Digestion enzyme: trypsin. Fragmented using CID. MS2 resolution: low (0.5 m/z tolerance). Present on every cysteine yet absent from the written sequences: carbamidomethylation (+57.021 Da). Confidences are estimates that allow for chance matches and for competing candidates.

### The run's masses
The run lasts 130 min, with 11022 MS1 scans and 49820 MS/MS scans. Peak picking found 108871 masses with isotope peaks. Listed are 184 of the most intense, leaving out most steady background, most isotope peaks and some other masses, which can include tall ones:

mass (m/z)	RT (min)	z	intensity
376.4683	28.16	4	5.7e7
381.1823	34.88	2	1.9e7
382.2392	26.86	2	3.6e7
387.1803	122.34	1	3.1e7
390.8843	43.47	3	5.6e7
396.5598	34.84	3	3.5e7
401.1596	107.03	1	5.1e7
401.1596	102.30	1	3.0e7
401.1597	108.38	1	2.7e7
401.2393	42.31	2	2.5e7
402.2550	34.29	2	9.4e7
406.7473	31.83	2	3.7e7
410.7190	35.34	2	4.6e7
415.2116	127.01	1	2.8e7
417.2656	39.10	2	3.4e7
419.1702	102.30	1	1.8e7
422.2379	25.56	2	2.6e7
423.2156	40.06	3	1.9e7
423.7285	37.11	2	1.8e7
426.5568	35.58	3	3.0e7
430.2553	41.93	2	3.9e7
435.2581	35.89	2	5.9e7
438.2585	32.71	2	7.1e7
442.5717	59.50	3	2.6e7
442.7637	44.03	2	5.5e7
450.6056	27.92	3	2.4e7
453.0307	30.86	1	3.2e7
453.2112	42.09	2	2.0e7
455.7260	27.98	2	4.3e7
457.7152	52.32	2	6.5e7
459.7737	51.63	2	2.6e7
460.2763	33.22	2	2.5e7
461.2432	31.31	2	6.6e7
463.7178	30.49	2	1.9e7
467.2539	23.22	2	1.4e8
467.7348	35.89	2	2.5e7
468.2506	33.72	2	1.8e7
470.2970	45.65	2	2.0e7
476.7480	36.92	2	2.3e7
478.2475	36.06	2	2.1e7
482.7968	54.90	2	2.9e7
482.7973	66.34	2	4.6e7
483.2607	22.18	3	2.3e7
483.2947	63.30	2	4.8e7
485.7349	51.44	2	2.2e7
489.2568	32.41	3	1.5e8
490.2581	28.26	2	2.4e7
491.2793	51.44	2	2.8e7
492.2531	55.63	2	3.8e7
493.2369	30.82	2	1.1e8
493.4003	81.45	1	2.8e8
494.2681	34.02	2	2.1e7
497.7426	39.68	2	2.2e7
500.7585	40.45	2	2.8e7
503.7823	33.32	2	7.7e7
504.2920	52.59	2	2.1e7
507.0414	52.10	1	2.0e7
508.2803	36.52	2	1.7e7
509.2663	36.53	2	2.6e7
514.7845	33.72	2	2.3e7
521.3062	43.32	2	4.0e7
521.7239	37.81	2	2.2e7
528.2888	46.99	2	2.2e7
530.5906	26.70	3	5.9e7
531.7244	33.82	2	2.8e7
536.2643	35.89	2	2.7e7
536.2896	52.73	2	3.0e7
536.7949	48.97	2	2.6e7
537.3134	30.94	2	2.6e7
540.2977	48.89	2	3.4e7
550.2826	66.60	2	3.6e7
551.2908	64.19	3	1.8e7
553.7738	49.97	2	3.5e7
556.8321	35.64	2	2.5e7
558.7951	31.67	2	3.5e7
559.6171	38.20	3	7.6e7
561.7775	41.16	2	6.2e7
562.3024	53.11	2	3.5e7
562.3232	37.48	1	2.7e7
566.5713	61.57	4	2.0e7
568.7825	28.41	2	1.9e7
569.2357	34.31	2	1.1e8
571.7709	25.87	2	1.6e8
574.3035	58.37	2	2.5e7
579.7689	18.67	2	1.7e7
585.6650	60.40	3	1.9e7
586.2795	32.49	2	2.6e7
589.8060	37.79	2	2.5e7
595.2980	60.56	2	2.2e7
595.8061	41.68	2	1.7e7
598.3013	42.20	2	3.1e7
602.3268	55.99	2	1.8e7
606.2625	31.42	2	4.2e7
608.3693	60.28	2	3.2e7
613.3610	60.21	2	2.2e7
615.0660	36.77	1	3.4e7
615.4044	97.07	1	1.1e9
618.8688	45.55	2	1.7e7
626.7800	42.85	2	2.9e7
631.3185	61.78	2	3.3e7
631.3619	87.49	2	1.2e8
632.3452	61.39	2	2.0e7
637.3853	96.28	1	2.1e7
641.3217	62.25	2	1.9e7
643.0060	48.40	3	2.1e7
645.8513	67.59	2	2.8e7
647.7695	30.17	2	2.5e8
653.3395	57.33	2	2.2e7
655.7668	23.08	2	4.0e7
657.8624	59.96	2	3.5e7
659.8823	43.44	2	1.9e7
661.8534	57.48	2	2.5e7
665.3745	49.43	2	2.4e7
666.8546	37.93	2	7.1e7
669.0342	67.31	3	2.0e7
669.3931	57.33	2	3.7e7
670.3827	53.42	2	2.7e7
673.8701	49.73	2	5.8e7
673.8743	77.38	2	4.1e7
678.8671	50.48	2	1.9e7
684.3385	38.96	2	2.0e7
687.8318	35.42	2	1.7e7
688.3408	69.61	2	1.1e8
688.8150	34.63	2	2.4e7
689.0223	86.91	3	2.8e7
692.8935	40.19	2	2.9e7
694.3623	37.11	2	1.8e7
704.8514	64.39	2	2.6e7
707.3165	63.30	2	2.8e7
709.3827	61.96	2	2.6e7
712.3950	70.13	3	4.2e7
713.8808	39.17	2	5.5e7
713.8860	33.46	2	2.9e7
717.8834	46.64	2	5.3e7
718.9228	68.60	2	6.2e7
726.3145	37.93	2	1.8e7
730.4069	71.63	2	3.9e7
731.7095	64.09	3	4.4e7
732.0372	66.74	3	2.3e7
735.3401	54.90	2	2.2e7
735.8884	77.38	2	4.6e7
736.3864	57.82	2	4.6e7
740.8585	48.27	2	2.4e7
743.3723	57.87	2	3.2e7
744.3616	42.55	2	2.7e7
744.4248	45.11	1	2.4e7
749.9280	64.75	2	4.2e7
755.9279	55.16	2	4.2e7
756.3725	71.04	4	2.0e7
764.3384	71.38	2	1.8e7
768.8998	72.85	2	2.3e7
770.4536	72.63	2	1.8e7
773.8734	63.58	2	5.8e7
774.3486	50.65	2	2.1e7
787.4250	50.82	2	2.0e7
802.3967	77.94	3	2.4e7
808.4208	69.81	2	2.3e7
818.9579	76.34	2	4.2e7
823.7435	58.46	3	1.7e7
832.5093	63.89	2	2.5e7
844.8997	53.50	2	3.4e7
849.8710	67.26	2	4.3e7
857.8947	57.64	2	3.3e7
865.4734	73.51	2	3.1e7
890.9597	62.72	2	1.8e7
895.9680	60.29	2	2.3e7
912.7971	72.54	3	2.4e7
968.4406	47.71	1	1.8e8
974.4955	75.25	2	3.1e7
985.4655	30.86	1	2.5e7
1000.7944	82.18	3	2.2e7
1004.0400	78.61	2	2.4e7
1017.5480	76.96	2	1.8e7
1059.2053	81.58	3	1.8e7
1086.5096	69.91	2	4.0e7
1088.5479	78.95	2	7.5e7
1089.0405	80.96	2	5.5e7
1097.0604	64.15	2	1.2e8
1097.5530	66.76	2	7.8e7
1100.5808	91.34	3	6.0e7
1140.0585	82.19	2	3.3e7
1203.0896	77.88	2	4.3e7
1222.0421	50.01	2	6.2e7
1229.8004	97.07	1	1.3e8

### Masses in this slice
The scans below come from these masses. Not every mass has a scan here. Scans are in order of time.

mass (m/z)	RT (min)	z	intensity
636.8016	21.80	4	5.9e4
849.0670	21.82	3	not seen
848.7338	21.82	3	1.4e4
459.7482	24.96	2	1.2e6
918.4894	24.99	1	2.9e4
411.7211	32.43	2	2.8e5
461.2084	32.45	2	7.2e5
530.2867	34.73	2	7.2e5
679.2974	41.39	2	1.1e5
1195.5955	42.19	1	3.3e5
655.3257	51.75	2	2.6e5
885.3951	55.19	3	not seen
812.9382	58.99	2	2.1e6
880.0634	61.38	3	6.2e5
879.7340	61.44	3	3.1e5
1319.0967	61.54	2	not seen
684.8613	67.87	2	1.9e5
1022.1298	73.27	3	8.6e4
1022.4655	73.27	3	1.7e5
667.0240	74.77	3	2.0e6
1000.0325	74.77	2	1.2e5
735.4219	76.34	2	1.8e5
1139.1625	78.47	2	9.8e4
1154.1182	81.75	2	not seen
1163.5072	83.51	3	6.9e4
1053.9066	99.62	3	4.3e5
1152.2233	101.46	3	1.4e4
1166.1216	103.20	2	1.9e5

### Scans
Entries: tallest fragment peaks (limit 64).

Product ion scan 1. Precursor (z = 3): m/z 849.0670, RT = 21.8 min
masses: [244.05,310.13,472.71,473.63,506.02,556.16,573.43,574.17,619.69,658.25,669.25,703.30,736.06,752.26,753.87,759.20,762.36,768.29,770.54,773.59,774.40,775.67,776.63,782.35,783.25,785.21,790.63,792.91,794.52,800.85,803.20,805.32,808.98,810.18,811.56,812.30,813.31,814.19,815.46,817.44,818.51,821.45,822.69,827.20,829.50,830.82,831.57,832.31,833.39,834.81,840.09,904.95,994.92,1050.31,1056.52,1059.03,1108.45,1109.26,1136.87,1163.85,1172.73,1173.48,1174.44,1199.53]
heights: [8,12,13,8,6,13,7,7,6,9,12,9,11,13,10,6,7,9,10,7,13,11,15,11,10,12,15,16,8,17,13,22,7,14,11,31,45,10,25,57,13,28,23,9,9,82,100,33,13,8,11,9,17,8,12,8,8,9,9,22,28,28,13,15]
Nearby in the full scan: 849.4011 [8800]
Best candidate: TVEVEEEEEPKEGDEKPEGEKK picked at isotope +1
ID confidence: 55%
Explained peaks: y8++ at 472.71, y5-NH3 at 573.43, b6-H2O or y6-H2O at 669.25, y13++ at 736.06, y20+++ at 782.35, b14++ or y14++ at 800.85, y7 at 815.46, b9-H2O at 1056.52, y19++ at 1108.45, y20++ at 1172.73, b21++ at 1199.53

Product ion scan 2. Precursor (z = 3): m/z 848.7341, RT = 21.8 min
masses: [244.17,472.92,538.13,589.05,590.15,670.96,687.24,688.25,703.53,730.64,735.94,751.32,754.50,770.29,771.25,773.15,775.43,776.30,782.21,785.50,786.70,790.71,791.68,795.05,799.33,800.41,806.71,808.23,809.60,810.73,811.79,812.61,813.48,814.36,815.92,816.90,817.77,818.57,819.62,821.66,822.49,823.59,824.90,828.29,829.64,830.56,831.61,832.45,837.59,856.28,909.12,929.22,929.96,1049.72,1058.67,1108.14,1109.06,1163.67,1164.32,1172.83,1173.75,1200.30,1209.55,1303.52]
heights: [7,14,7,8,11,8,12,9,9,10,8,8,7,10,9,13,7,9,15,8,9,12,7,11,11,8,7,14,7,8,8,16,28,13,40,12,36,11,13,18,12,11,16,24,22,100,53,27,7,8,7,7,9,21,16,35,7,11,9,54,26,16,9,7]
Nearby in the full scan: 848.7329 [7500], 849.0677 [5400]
Best candidate: TVEVEEEEEPKEGDEKPEGEKK
ID confidence: 90%
Explained peaks: y8++ at 472.92, y5 at 590.15, b6 or y6 at 687.24, y13++ at 735.94, y20+++ at 782.21, y18++ at 1058.67, y19++ at 1108.14, y20-H2O++ at 1163.67, y20++ at 1172.83

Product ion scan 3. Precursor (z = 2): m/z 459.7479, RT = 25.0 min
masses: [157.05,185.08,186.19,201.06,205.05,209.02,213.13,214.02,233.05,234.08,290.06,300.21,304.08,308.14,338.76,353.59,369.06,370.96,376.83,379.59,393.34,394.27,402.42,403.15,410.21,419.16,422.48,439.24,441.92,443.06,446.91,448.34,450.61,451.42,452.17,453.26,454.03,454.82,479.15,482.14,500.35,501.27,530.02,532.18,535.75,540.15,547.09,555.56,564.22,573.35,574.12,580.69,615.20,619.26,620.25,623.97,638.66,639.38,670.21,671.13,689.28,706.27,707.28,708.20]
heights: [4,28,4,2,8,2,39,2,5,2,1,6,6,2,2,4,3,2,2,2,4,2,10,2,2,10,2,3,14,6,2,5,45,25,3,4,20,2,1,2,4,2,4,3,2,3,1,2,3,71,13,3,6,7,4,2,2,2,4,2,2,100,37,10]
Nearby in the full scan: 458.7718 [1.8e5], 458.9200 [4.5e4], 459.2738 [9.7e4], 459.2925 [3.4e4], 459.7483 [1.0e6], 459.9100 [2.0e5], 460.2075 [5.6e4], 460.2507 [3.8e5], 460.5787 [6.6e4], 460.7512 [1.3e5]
Best candidate: VISSLDER
ID confidence: 99%
Explained peaks: y1-H2O at 157.05, a2 at 185.08, b2 at 213.13, b3 at 300.21, y2 at 304.08, y6++ at 353.59, y3 at 419.16, precursor-H2O++ at 450.61, b5 at 500.35, y4 at 532.18, b6 at 615.20, y5 at 619.26, y6 at 706.27, y6 iso1 at 707.28

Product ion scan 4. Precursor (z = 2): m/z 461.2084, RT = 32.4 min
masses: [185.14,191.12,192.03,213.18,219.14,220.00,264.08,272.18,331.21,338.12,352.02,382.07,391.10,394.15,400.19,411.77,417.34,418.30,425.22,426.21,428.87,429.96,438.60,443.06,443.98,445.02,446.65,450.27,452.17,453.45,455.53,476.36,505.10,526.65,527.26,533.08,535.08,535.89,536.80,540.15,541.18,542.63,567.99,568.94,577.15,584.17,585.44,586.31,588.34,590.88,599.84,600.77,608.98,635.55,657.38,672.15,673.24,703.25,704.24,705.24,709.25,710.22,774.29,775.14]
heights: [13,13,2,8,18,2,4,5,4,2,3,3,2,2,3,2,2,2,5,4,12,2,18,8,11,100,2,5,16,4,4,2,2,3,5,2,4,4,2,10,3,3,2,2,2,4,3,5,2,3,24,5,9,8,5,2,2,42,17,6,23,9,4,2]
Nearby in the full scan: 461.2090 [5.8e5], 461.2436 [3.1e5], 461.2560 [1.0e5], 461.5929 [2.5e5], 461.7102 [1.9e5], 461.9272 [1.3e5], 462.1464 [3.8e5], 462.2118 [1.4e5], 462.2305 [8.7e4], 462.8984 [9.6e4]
Best candidate: FAYDSYR
ID confidence: 75%
Explained peaks: a2 at 191.12, b2 at 219.14, y2 at 338.12, b3 at 382.07, y3 at 425.22, precursor-H2O++ at 452.17, y4 at 540.15, y4 iso1 at 541.18, b5 at 584.17, y5 at 703.25, y5 iso1 at 704.24, y6 at 774.29, y6 iso1 at 775.14

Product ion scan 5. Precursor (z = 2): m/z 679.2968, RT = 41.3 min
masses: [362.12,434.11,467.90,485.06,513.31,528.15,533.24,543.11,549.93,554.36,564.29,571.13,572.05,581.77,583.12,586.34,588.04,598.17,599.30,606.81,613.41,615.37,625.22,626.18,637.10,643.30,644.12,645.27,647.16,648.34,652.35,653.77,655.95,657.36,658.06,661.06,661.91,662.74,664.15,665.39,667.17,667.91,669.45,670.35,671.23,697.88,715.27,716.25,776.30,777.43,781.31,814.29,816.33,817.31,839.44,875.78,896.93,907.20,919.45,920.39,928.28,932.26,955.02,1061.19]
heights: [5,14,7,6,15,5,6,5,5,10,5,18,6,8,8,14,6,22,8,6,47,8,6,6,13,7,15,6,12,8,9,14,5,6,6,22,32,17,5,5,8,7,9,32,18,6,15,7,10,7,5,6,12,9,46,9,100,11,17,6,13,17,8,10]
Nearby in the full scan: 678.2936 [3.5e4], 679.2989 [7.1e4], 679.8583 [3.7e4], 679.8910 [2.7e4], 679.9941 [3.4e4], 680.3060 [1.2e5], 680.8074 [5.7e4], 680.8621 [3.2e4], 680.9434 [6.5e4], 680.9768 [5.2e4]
Best candidate: SYAEMENVMQR
ID confidence: 90%
Explained peaks: y3 at 434.11, y4 at 533.24, y9++ at 554.36, y5 at 647.16, precursor-H2O++ at 670.35, y6 at 776.30, y6 iso1 at 777.43, y7 or b8-NH3 at 907.20

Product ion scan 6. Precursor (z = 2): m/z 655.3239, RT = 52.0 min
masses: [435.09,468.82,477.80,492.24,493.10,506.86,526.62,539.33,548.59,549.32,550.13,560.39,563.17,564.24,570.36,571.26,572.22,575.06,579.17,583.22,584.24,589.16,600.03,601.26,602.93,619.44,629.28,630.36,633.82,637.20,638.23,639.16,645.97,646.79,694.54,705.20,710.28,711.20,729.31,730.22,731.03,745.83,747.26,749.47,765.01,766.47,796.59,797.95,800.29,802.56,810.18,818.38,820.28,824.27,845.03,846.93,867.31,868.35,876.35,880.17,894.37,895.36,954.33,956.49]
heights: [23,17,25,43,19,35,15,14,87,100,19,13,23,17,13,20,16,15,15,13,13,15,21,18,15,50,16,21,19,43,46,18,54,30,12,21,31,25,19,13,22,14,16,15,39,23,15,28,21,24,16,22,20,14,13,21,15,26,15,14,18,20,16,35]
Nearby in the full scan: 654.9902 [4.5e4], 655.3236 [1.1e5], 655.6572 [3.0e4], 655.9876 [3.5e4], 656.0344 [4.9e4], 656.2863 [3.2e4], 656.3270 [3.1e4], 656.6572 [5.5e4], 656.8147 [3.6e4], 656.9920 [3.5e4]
Best candidate: no reliable match

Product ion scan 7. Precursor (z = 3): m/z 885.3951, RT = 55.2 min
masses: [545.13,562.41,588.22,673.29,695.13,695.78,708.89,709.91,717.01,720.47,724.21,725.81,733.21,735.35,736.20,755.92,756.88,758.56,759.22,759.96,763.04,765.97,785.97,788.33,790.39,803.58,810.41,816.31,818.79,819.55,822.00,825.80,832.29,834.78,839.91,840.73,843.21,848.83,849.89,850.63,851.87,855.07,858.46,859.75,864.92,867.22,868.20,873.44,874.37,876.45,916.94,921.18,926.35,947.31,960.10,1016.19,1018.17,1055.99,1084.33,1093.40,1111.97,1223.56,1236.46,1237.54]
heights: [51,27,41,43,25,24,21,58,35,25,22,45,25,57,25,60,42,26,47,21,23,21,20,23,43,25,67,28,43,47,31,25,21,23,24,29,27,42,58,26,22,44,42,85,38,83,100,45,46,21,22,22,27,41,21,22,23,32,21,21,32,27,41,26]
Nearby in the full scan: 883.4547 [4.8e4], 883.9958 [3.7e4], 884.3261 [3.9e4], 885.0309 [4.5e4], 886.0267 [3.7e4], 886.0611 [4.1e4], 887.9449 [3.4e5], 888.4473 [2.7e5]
Best candidate: LPGYGM[+15.9949]CTNIIN[+0.9840]GGLECGGQGPDTR
ID confidence: 30%
Also possible: LPGYGM[+15.9949]CTN[+0.9840]IINGGLECGGQGPDTR (confidence 5%)
Explained peaks for the first candidate: y5 at 545.13, y6 at 673.29, b13-H2O++ at 695.78, y14++ at 709.91, b14++ at 733.21, y9 at 947.31, y20++ or b21++ at 1084.33, b11 at 1236.46, b11 iso1 at 1237.54

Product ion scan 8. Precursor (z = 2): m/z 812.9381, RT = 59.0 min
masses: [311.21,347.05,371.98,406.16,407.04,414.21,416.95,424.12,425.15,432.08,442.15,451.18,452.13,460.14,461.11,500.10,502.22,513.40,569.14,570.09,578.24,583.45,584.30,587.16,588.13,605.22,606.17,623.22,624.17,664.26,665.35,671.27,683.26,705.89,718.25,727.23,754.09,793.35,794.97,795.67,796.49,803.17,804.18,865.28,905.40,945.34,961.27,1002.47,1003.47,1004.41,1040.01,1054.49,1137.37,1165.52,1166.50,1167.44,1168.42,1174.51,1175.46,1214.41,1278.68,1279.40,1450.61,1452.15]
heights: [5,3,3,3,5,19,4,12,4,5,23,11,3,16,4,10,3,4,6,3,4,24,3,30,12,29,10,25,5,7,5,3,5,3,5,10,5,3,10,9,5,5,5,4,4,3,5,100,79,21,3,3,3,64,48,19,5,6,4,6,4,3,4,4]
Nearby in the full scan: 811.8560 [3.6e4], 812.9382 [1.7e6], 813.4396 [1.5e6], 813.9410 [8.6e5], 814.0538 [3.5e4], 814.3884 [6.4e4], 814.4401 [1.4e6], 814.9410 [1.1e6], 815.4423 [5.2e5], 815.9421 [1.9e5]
Best candidate: ATSSIYPLQNVYIR
ID confidence: 99%
Explained peaks: b4 at 347.05, a5 at 432.08, b5-H2O at 442.15, y3 at 451.18, y3 iso1 at 452.13, b5 at 460.14, b5 iso1 at 461.11, y9++ at 583.45, b6-H2O at 605.22, b6-H2O iso1 at 606.17, b6 at 623.22, b6 iso1 at 624.17, y5 at 664.26, y11++ at 683.26, y12++ at 727.23, y7 at 905.40, b9 at 961.27, y8 at 1002.47, y8 iso1 at 1003.47, y9 at 1165.52, y9 iso1 at 1166.50, b11 at 1174.51, b11 iso1 at 1175.46, y10 at 1278.68, b13 at 1450.61

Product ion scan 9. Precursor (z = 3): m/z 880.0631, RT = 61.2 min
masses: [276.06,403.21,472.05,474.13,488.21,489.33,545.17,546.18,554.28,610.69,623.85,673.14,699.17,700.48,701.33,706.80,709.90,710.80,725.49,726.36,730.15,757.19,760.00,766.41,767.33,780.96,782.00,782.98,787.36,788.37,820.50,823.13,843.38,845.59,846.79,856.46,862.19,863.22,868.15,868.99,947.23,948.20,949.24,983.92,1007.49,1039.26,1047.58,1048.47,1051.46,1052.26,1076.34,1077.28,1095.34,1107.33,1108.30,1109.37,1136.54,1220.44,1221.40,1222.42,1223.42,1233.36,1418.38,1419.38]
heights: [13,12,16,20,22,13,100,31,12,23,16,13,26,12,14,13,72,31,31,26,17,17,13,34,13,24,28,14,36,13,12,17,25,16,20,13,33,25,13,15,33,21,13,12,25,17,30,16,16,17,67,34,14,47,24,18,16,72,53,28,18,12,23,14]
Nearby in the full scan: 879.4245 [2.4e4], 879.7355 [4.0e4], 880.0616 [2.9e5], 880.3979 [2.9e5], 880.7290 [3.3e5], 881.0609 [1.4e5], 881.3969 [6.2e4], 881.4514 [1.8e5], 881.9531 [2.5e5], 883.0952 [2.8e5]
Best candidate: LPGYGMCTNIIN[+0.9840]GGLECGGQGPDTR
ID confidence: 95%
Explained peaks: y2 at 276.06, y9++ at 474.13, y4 or b5 at 488.21, y5 at 545.17, y5 iso1 at 546.18, y12++ at 623.85, y6 at 673.14, y14++ at 709.90, b14++ at 725.49, y7 at 730.15, y15-H2O++ at 757.19, y15++ at 766.41, b15++ at 782.00, y8 at 787.36, y8 iso1 at 788.37, y16++ at 823.13, b16++ at 846.79, b8-H2O at 862.19, y9 at 947.23, y9 iso1 at 948.20, b20++ at 1047.58, y10 at 1076.34, y10 iso1 at 1077.28, y21-H2O++ at 1095.34, b10 at 1107.33, b10 iso1 at 1108.30, b11 at 1220.44, b11 iso1 at 1221.40, y14 at 1418.38, y14 iso1 at 1419.38

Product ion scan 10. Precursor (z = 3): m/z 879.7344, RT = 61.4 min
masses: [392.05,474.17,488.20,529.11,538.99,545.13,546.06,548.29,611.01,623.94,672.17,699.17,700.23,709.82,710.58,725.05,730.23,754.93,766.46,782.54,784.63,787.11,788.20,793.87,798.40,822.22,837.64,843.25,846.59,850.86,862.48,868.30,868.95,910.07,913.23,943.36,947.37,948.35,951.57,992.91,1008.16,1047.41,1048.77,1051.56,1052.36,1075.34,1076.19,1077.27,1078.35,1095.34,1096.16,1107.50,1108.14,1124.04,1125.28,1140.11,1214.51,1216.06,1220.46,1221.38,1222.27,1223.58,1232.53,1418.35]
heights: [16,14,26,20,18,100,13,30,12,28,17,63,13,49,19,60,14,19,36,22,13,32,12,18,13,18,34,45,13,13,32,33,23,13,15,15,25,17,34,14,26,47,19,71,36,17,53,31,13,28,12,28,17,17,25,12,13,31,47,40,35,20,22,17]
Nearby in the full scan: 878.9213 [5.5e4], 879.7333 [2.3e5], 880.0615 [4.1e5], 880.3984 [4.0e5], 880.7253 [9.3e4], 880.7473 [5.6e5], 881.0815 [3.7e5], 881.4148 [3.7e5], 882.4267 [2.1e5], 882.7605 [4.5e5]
Against scan 9, the neutral mass is about 0.99 Da lighter. The peaks in common include that scan's b20++, y5, y7, y8, y9, y9++, y10 and y12++.
Best candidate: LPGYGMCTNIINGGLECGGQGPDTR
ID confidence: 90%
Explained peaks: y9++ at 474.17, y4 or b5 at 488.20, y5 at 545.13, y5 iso1 at 546.06, y12++ at 623.94, b14++ at 725.05, y7 at 730.23, y8 at 787.11, y8 iso1 at 788.20, y16++ at 822.22, y9 at 947.37, y9 iso1 at 948.35, b20++ at 1047.41, y20++ or b21++ at 1075.34, y10 at 1076.19, y10 iso1 at 1077.27, b10 at 1107.50, b22++ at 1124.04, y23++ at 1214.51, b11 at 1220.46, b11 iso1 at 1221.38

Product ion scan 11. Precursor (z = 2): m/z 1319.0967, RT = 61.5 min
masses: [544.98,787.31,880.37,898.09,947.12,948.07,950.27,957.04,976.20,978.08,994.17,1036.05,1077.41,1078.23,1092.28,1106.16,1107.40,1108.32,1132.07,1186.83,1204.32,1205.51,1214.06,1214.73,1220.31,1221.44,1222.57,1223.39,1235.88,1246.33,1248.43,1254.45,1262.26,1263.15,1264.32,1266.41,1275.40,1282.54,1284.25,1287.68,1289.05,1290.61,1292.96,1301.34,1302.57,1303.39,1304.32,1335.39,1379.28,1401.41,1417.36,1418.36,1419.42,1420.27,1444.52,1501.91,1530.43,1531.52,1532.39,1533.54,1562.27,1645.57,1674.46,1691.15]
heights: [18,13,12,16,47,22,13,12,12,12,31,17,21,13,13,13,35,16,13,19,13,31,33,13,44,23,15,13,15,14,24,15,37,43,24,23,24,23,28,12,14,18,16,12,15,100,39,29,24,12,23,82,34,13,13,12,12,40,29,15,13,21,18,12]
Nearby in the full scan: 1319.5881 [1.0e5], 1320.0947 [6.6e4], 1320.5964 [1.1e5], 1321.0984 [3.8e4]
Same neutral mass as scan 10, in a different charge state and at about the same time. Recurring here: that scan's b10, b11, y5, y9 and y23++.
Best candidate: LPGYGMCTNIINGGLECGGQGPDTR
ID confidence: 90%
Explained peaks: y5 at 544.98, y9 at 947.12, y9 iso1 at 948.07, b9-H2O at 976.20, b9 at 994.17, b10 at 1107.40, b10 iso1 at 1108.32, y23++ at 1214.06, b11 at 1220.31, b11 iso1 at 1221.44, y12 at 1246.33, y24++ at 1262.26, y13 at 1303.39, y13 iso1 at 1304.32, y14 at 1417.36, y15 at 1530.43

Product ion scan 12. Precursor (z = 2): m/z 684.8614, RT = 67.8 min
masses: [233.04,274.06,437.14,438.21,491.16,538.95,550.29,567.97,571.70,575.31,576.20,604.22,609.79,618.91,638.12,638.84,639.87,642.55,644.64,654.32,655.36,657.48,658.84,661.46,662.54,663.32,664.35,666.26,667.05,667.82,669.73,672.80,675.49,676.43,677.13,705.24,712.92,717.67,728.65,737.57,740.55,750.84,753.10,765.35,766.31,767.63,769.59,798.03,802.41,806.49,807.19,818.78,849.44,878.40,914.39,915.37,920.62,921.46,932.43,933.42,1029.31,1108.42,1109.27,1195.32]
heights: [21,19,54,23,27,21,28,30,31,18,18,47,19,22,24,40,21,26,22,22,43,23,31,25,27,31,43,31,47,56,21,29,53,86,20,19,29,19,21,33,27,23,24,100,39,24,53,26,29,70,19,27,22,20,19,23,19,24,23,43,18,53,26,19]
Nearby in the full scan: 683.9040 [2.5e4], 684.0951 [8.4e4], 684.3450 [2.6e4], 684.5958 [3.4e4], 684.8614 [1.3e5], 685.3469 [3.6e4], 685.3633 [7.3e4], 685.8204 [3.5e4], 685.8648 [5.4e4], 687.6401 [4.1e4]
Best candidate: FLDDLTNIYVR
ID confidence: 99%
Explained peaks: a2 at 233.04, y2 at 274.06, y3 at 437.14, b4 at 491.16, y4 at 550.29, a5 at 576.20, b5 at 604.22, y5 at 664.35, precursor-H2O++ at 675.49, b6 at 705.24, y6 at 765.35, y6 iso1 at 766.31, y7 at 878.40, b8-H2O at 914.39, b8-NH3 at 915.37, b8 at 932.43, y9 at 1108.42, y9 iso1 at 1109.27

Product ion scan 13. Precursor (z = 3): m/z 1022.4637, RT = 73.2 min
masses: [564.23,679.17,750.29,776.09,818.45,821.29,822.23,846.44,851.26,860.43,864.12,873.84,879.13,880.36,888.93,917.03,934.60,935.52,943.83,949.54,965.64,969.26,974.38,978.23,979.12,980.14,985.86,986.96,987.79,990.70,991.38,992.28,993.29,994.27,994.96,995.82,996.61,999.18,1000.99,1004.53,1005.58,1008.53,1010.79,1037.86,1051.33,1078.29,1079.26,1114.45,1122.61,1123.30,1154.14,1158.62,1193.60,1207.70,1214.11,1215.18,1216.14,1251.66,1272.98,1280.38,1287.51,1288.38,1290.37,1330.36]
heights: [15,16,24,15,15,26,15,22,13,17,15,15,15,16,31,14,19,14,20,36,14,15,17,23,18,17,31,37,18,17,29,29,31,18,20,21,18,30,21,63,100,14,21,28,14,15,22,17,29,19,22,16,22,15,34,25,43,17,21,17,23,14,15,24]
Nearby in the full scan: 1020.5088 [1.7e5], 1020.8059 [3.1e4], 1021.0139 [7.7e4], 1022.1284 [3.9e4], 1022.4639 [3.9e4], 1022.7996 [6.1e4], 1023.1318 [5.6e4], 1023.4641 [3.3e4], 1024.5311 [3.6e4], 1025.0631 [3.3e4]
Best candidate: DGFWEPHQEASSGSGFGPLSGLAADASVCK picked at isotope +1
ID confidence: 90%
Explained peaks: y5 at 564.23, y6 at 679.17, y7 at 750.29, y8 at 821.29, y8 iso1 at 822.23, b7-H2O or b16-H2O++ at 851.26, b16++ at 860.43, b17++ at 888.93, y20++ or y9 at 934.60, y10-NH3 at 974.38, y10 at 991.38, y11 at 1078.29, b22++ at 1122.61, b24++ at 1193.60, y26++ at 1280.38, b27++ at 1330.36

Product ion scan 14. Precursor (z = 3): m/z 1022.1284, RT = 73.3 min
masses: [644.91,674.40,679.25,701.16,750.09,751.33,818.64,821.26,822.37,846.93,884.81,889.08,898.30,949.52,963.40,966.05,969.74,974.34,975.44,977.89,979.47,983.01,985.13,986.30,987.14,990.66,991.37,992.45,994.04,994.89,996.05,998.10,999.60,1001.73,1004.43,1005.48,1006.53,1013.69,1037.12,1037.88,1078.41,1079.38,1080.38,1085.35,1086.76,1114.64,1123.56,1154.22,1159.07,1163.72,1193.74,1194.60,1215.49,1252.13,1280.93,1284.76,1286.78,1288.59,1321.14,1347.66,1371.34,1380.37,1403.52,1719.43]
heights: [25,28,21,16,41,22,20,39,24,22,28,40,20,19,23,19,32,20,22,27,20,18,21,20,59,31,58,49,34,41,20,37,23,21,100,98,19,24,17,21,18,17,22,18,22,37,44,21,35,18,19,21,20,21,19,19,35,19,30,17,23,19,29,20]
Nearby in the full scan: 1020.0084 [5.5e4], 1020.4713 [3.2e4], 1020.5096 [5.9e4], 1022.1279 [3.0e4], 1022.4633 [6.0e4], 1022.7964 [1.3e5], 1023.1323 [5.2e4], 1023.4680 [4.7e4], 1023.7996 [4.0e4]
Best candidate: DGFWEPHQEASSGSGFGPLSGLAADASVCK
ID confidence: 90%
Explained peaks: y13++ at 644.91, y6 at 679.25, y7 at 750.09, y8 at 821.26, y8 iso1 at 822.37, b17++ at 889.08, y21++ at 969.74, y10-NH3 at 974.34, y10 at 991.37, b19++ at 994.04, b20++ at 1037.88, y11 at 1078.41, b24++ at 1193.74, y25++ at 1215.49, b26++ at 1286.78, y13 at 1288.59, b27-H2O++ at 1321.14, b12 at 1371.34, b16 at 1719.43

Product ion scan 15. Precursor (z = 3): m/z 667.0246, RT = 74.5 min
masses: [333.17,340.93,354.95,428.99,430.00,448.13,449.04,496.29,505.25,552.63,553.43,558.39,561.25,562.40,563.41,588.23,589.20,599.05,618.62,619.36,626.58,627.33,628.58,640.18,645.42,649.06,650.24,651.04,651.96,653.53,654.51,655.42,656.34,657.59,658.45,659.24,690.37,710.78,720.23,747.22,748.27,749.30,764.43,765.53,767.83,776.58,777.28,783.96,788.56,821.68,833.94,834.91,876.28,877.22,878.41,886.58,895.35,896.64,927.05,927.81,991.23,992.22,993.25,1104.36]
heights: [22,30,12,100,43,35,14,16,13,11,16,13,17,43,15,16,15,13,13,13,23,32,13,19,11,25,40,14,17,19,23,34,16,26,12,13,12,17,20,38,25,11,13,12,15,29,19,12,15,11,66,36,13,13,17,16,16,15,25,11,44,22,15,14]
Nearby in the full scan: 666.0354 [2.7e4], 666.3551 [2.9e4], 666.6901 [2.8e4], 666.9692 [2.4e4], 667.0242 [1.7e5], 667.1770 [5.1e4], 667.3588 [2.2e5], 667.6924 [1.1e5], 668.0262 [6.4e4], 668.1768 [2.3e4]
Best candidate: VKPLAALAMIDEGELDWK
ID confidence: 99%
Explained peaks: y2 at 333.17, y3 at 448.13, y3 iso1 at 449.04, y9++ at 552.63, y4 at 561.25, b11++ at 562.40, b12++ at 627.33, b13++ at 655.42, y5 at 690.37, y12++ or b14-H2O++ at 710.78, y6 at 747.22, b8 at 764.43, b15++ at 776.58, b16++ at 833.94, y7 at 876.28, y16++ at 886.58, b9 at 895.35, b17++ at 927.05, y8 at 991.23, y8 iso1 at 992.22, y9 at 1104.36

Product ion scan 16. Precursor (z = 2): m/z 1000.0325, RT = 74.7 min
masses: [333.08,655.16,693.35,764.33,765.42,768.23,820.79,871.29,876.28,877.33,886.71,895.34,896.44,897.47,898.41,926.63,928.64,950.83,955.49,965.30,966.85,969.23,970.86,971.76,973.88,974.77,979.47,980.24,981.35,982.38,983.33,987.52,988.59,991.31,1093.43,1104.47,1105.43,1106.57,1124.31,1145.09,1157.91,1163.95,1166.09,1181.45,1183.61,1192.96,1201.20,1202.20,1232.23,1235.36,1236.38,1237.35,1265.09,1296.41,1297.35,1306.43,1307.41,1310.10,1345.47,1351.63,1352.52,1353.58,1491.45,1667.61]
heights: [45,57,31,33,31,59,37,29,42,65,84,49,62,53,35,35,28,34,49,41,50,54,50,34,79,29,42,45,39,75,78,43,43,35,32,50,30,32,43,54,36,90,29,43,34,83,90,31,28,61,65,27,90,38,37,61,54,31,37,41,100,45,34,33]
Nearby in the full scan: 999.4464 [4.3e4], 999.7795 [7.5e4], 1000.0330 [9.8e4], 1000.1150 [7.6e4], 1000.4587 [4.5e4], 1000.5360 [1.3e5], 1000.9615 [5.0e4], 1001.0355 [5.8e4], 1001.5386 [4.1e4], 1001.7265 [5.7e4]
Same neutral mass as scan 15, in a different charge state and at about the same time. Shared peaks include that scan's b8, b9, y2, y7 and y9.
Best candidate: VKPLAALAMIDEGELDWK
ID confidence: 99%
Explained peaks: y2 at 333.08, b7 at 693.35, b8 at 764.33, y7 at 876.28, b9 at 895.34, y9 at 1104.47, y10 at 1235.36, y11 at 1306.43, y11 iso1 at 1307.41

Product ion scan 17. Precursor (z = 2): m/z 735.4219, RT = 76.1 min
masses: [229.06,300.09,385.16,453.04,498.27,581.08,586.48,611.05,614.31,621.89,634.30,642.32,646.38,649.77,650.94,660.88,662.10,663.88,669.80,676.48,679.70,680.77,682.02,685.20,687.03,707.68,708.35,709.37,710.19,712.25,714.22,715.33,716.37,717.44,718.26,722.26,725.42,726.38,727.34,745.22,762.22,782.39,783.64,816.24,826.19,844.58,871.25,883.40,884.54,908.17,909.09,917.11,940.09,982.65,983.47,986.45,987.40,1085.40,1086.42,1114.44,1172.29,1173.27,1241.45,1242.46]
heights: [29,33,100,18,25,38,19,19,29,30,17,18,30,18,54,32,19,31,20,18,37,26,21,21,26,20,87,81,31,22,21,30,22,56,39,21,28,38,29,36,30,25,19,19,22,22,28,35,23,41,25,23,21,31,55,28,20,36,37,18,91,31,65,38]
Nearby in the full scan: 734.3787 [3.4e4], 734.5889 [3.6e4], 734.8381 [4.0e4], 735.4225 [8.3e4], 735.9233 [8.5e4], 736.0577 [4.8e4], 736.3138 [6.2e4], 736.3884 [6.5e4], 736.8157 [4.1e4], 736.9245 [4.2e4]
Best candidate: ELLQDYPLLRPL
ID confidence: 99%
Explained peaks: y2 at 229.06, y3 at 385.16, y4 at 498.27, b5-H2O at 581.08, y10++ at 614.31, b11++ at 669.80, y6 at 708.35, precursor-H2O++ at 726.38, b6-NH3 at 745.22, b6 at 762.22, y8 at 986.45, y8 iso1 at 987.40, b9 at 1085.40, y9 at 1114.44, b10 at 1241.45, b10 iso1 at 1242.46

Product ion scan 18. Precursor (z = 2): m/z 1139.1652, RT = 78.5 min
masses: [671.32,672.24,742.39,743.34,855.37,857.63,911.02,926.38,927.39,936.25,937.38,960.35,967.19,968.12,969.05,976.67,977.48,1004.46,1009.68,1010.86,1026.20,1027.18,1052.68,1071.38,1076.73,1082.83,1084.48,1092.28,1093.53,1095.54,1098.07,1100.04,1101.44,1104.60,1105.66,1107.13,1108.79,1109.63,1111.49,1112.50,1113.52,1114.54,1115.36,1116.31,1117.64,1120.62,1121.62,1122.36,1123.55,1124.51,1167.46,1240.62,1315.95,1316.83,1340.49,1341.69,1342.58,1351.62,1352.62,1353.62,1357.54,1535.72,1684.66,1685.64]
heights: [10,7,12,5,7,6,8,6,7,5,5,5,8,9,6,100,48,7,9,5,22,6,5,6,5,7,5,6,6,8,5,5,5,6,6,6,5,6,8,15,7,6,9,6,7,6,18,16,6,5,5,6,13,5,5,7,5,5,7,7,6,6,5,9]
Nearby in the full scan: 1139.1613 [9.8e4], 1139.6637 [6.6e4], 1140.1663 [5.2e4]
Best candidate: ILVPAVTDQTQGQALAALQVLK
ID confidence: 90%
Explained peaks: y6 at 671.32, y7 at 742.39, y7 iso1 at 743.34, y8 at 855.37, y9 at 926.38, b9 at 937.38, y19++ at 976.67, y20++ at 1026.20, y11 at 1111.49, b13 at 1351.62, b15 at 1535.72, y16 at 1684.66

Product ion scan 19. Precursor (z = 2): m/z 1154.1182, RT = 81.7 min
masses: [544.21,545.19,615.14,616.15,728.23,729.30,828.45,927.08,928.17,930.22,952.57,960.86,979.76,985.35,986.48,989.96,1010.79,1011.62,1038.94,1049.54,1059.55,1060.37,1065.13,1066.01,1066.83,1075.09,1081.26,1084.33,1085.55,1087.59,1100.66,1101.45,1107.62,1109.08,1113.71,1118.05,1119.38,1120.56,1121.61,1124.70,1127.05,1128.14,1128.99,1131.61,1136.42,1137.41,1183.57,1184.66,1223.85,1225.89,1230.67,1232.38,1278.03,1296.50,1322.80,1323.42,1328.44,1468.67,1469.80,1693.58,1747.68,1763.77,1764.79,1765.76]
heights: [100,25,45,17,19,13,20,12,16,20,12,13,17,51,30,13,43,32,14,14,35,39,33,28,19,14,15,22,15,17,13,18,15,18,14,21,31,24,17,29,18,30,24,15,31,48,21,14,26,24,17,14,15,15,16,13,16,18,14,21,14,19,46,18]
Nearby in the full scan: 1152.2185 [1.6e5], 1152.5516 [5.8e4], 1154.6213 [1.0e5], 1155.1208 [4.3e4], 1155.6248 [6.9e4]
Best candidate: TNLNPAEVGDIVVGTVLAPGSQR
ID confidence: 90%
Explained peaks: y5 at 544.21, y5 iso1 at 545.19, y6 at 615.14, y6 iso1 at 616.15, y7 at 728.23, y10 at 985.35, y10 iso1 at 986.48, y20++ at 989.96, y11 at 1084.33, y12 at 1183.57, y12 iso1 at 1184.66, y13 at 1296.50, b13 at 1322.80, y15 at 1468.67, y15 iso1 at 1469.80, b18 at 1763.77

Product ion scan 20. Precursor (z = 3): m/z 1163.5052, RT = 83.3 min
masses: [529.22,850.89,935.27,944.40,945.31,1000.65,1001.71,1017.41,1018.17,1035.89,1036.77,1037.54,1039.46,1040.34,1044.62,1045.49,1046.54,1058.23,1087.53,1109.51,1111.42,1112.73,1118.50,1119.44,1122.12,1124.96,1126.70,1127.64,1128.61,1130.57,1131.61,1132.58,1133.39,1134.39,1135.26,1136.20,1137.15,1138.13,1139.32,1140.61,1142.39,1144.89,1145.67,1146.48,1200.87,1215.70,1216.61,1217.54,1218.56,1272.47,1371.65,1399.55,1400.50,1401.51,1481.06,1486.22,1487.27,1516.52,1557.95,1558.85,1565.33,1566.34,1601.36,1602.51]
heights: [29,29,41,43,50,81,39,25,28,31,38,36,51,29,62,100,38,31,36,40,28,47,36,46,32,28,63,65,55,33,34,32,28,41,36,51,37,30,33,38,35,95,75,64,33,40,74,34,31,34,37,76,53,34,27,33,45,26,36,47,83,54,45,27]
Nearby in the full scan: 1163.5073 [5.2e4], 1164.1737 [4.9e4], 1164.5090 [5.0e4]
Best candidate: NCEIPHEGPFCDLMWSDPEDIETWAVSPR picked at isotope +1
ID confidence: 55%
Also possible: N[+0.9840]CEIPHEGPFCDLMWSDPEDIETWAVSPR (confidence 10%)
Explained peaks for the first candidate: y5 at 529.22, b14++ at 850.89, y8 at 945.31, b9-NH3 at 1017.41, y9 at 1058.23, b20++ at 1215.70, b21++ at 1272.47, y12 at 1399.55, y12 iso1 at 1400.50, y25++ at 1486.22, b26++ at 1565.33

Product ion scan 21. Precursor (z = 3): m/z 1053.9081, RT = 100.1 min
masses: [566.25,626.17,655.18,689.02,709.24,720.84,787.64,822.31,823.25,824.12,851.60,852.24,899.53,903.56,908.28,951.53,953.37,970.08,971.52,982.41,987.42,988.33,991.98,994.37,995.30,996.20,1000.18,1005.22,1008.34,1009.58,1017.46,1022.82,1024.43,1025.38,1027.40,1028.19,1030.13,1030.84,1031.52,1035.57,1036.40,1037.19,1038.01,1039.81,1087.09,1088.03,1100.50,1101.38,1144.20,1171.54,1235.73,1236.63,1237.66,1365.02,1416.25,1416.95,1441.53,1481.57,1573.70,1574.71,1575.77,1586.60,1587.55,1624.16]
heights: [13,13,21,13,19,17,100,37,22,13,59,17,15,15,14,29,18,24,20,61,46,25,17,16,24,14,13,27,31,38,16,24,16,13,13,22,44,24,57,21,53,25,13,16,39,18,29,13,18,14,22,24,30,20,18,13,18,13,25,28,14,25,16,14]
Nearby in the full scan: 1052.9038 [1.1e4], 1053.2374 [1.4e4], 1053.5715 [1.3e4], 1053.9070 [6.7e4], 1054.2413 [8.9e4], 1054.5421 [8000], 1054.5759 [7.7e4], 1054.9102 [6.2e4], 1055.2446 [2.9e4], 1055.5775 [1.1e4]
Best candidate: ALNYQVANIIASSIQPLQNLSVLNYVEGK
ID confidence: 90%
Explained peaks: y6 at 709.24, b14-H2O++ at 720.84, y14++ at 787.64, y7 at 822.31, y7 iso1 at 823.25, y15++ at 851.60, y17++ at 951.53, b9 at 987.42, b9 iso1 at 988.33, y9 at 1008.34, y19++ at 1030.13, y20++ at 1087.09, b10 at 1100.50, b10 iso1 at 1101.38, b11 at 1171.54, y14 at 1573.70, y14 iso1 at 1574.71

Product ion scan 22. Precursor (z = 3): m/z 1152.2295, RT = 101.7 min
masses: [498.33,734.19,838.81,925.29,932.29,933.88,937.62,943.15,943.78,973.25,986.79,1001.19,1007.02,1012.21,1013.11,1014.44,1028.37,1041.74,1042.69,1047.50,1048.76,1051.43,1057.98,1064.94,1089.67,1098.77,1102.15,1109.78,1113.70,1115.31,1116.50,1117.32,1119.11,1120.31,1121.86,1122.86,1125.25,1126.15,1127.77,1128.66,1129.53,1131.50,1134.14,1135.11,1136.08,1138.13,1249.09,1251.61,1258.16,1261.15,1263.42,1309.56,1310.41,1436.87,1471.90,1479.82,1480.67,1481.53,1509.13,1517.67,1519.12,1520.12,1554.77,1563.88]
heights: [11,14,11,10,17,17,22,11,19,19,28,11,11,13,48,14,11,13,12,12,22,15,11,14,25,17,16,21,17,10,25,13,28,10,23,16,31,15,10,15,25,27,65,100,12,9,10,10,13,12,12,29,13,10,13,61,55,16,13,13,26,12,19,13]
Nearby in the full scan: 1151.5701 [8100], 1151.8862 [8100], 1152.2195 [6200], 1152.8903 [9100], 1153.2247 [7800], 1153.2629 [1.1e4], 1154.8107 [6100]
Best candidate: no reliable match

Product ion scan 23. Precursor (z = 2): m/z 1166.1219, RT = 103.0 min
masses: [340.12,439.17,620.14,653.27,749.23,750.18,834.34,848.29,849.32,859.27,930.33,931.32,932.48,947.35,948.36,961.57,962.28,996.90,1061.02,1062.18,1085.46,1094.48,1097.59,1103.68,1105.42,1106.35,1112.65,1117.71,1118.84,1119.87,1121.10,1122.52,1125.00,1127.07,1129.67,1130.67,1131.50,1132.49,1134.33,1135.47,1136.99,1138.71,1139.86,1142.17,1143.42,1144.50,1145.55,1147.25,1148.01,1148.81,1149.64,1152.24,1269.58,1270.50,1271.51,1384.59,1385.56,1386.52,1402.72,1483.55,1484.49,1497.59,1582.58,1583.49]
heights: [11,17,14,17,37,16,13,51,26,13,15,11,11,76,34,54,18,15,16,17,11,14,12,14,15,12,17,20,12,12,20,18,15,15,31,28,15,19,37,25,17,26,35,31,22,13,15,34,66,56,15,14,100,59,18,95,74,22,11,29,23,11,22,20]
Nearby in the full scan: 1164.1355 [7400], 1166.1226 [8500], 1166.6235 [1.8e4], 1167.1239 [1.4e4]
Best candidate: [-17.0265]-QLNAPLEVVDPEIADIIELEK
ID confidence: 90%
Explained peaks: b6 at 620.14, b7 at 749.23, b7 iso1 at 750.18, b8 at 848.29, b8 iso1 at 849.32, y7 at 859.27, y8 or b9-NH3 at 930.33, b9 at 947.35, b9 iso1 at 948.36, y17++ at 961.57, y18++ at 996.90, y11 at 1269.58, y11 iso1 at 1270.50, y12 at 1384.59, y12 iso1 at 1385.56, y13 at 1483.55, y13 iso1 at 1484.49, y14 at 1582.58, y14 iso1 at 1583.49

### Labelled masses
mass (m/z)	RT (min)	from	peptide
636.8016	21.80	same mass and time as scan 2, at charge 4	TVEVEEEEEPKEGDEKPEGEKK
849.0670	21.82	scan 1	TVEVEEEEEPKEGDEKPEGEKK picked at isotope +1 (uncertain)
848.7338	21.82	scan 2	TVEVEEEEEPKEGDEKPEGEKK
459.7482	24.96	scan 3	VISSLDER
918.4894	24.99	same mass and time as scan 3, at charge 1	VISSLDER
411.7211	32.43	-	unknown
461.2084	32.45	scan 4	FAYDSYR (uncertain)
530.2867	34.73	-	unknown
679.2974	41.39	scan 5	SYAEMENVMQR
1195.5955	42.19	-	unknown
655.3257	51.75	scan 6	unknown
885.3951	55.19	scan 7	LPGYGM[+15.9949]CTNIIN[+0.9840]GGLECGGQGPDTR (only a guess)
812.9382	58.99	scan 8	ATSSIYPLQNVYIR
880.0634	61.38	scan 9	LPGYGMCTNIIN[+0.9840]GGLECGGQGPDTR
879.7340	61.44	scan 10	LPGYGMCTNIINGGLECGGQGPDTR
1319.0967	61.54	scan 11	LPGYGMCTNIINGGLECGGQGPDTR
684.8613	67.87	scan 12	FLDDLTNIYVR
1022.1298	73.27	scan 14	DGFWEPHQEASSGSGFGPLSGLAADASVCK
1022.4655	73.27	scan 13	DGFWEPHQEASSGSGFGPLSGLAADASVCK picked at isotope +1
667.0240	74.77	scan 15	VKPLAALAMIDEGELDWK
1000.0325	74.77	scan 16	VKPLAALAMIDEGELDWK
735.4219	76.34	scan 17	ELLQDYPLLRPL
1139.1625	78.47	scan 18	ILVPAVTDQTQGQALAALQVLK
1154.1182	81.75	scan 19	TNLNPAEVGDIVVGTVLAPGSQR
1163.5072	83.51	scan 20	NCEIPHEGPFCDLMWSDPEDIETWAVSPR picked at isotope +1 (uncertain)
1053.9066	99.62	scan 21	ALNYQVANIIASSIQPLQNLSVLNYVEGK
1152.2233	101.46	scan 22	unknown
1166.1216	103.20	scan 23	[-17.0265]-QLNAPLEVVDPEIADIIELEK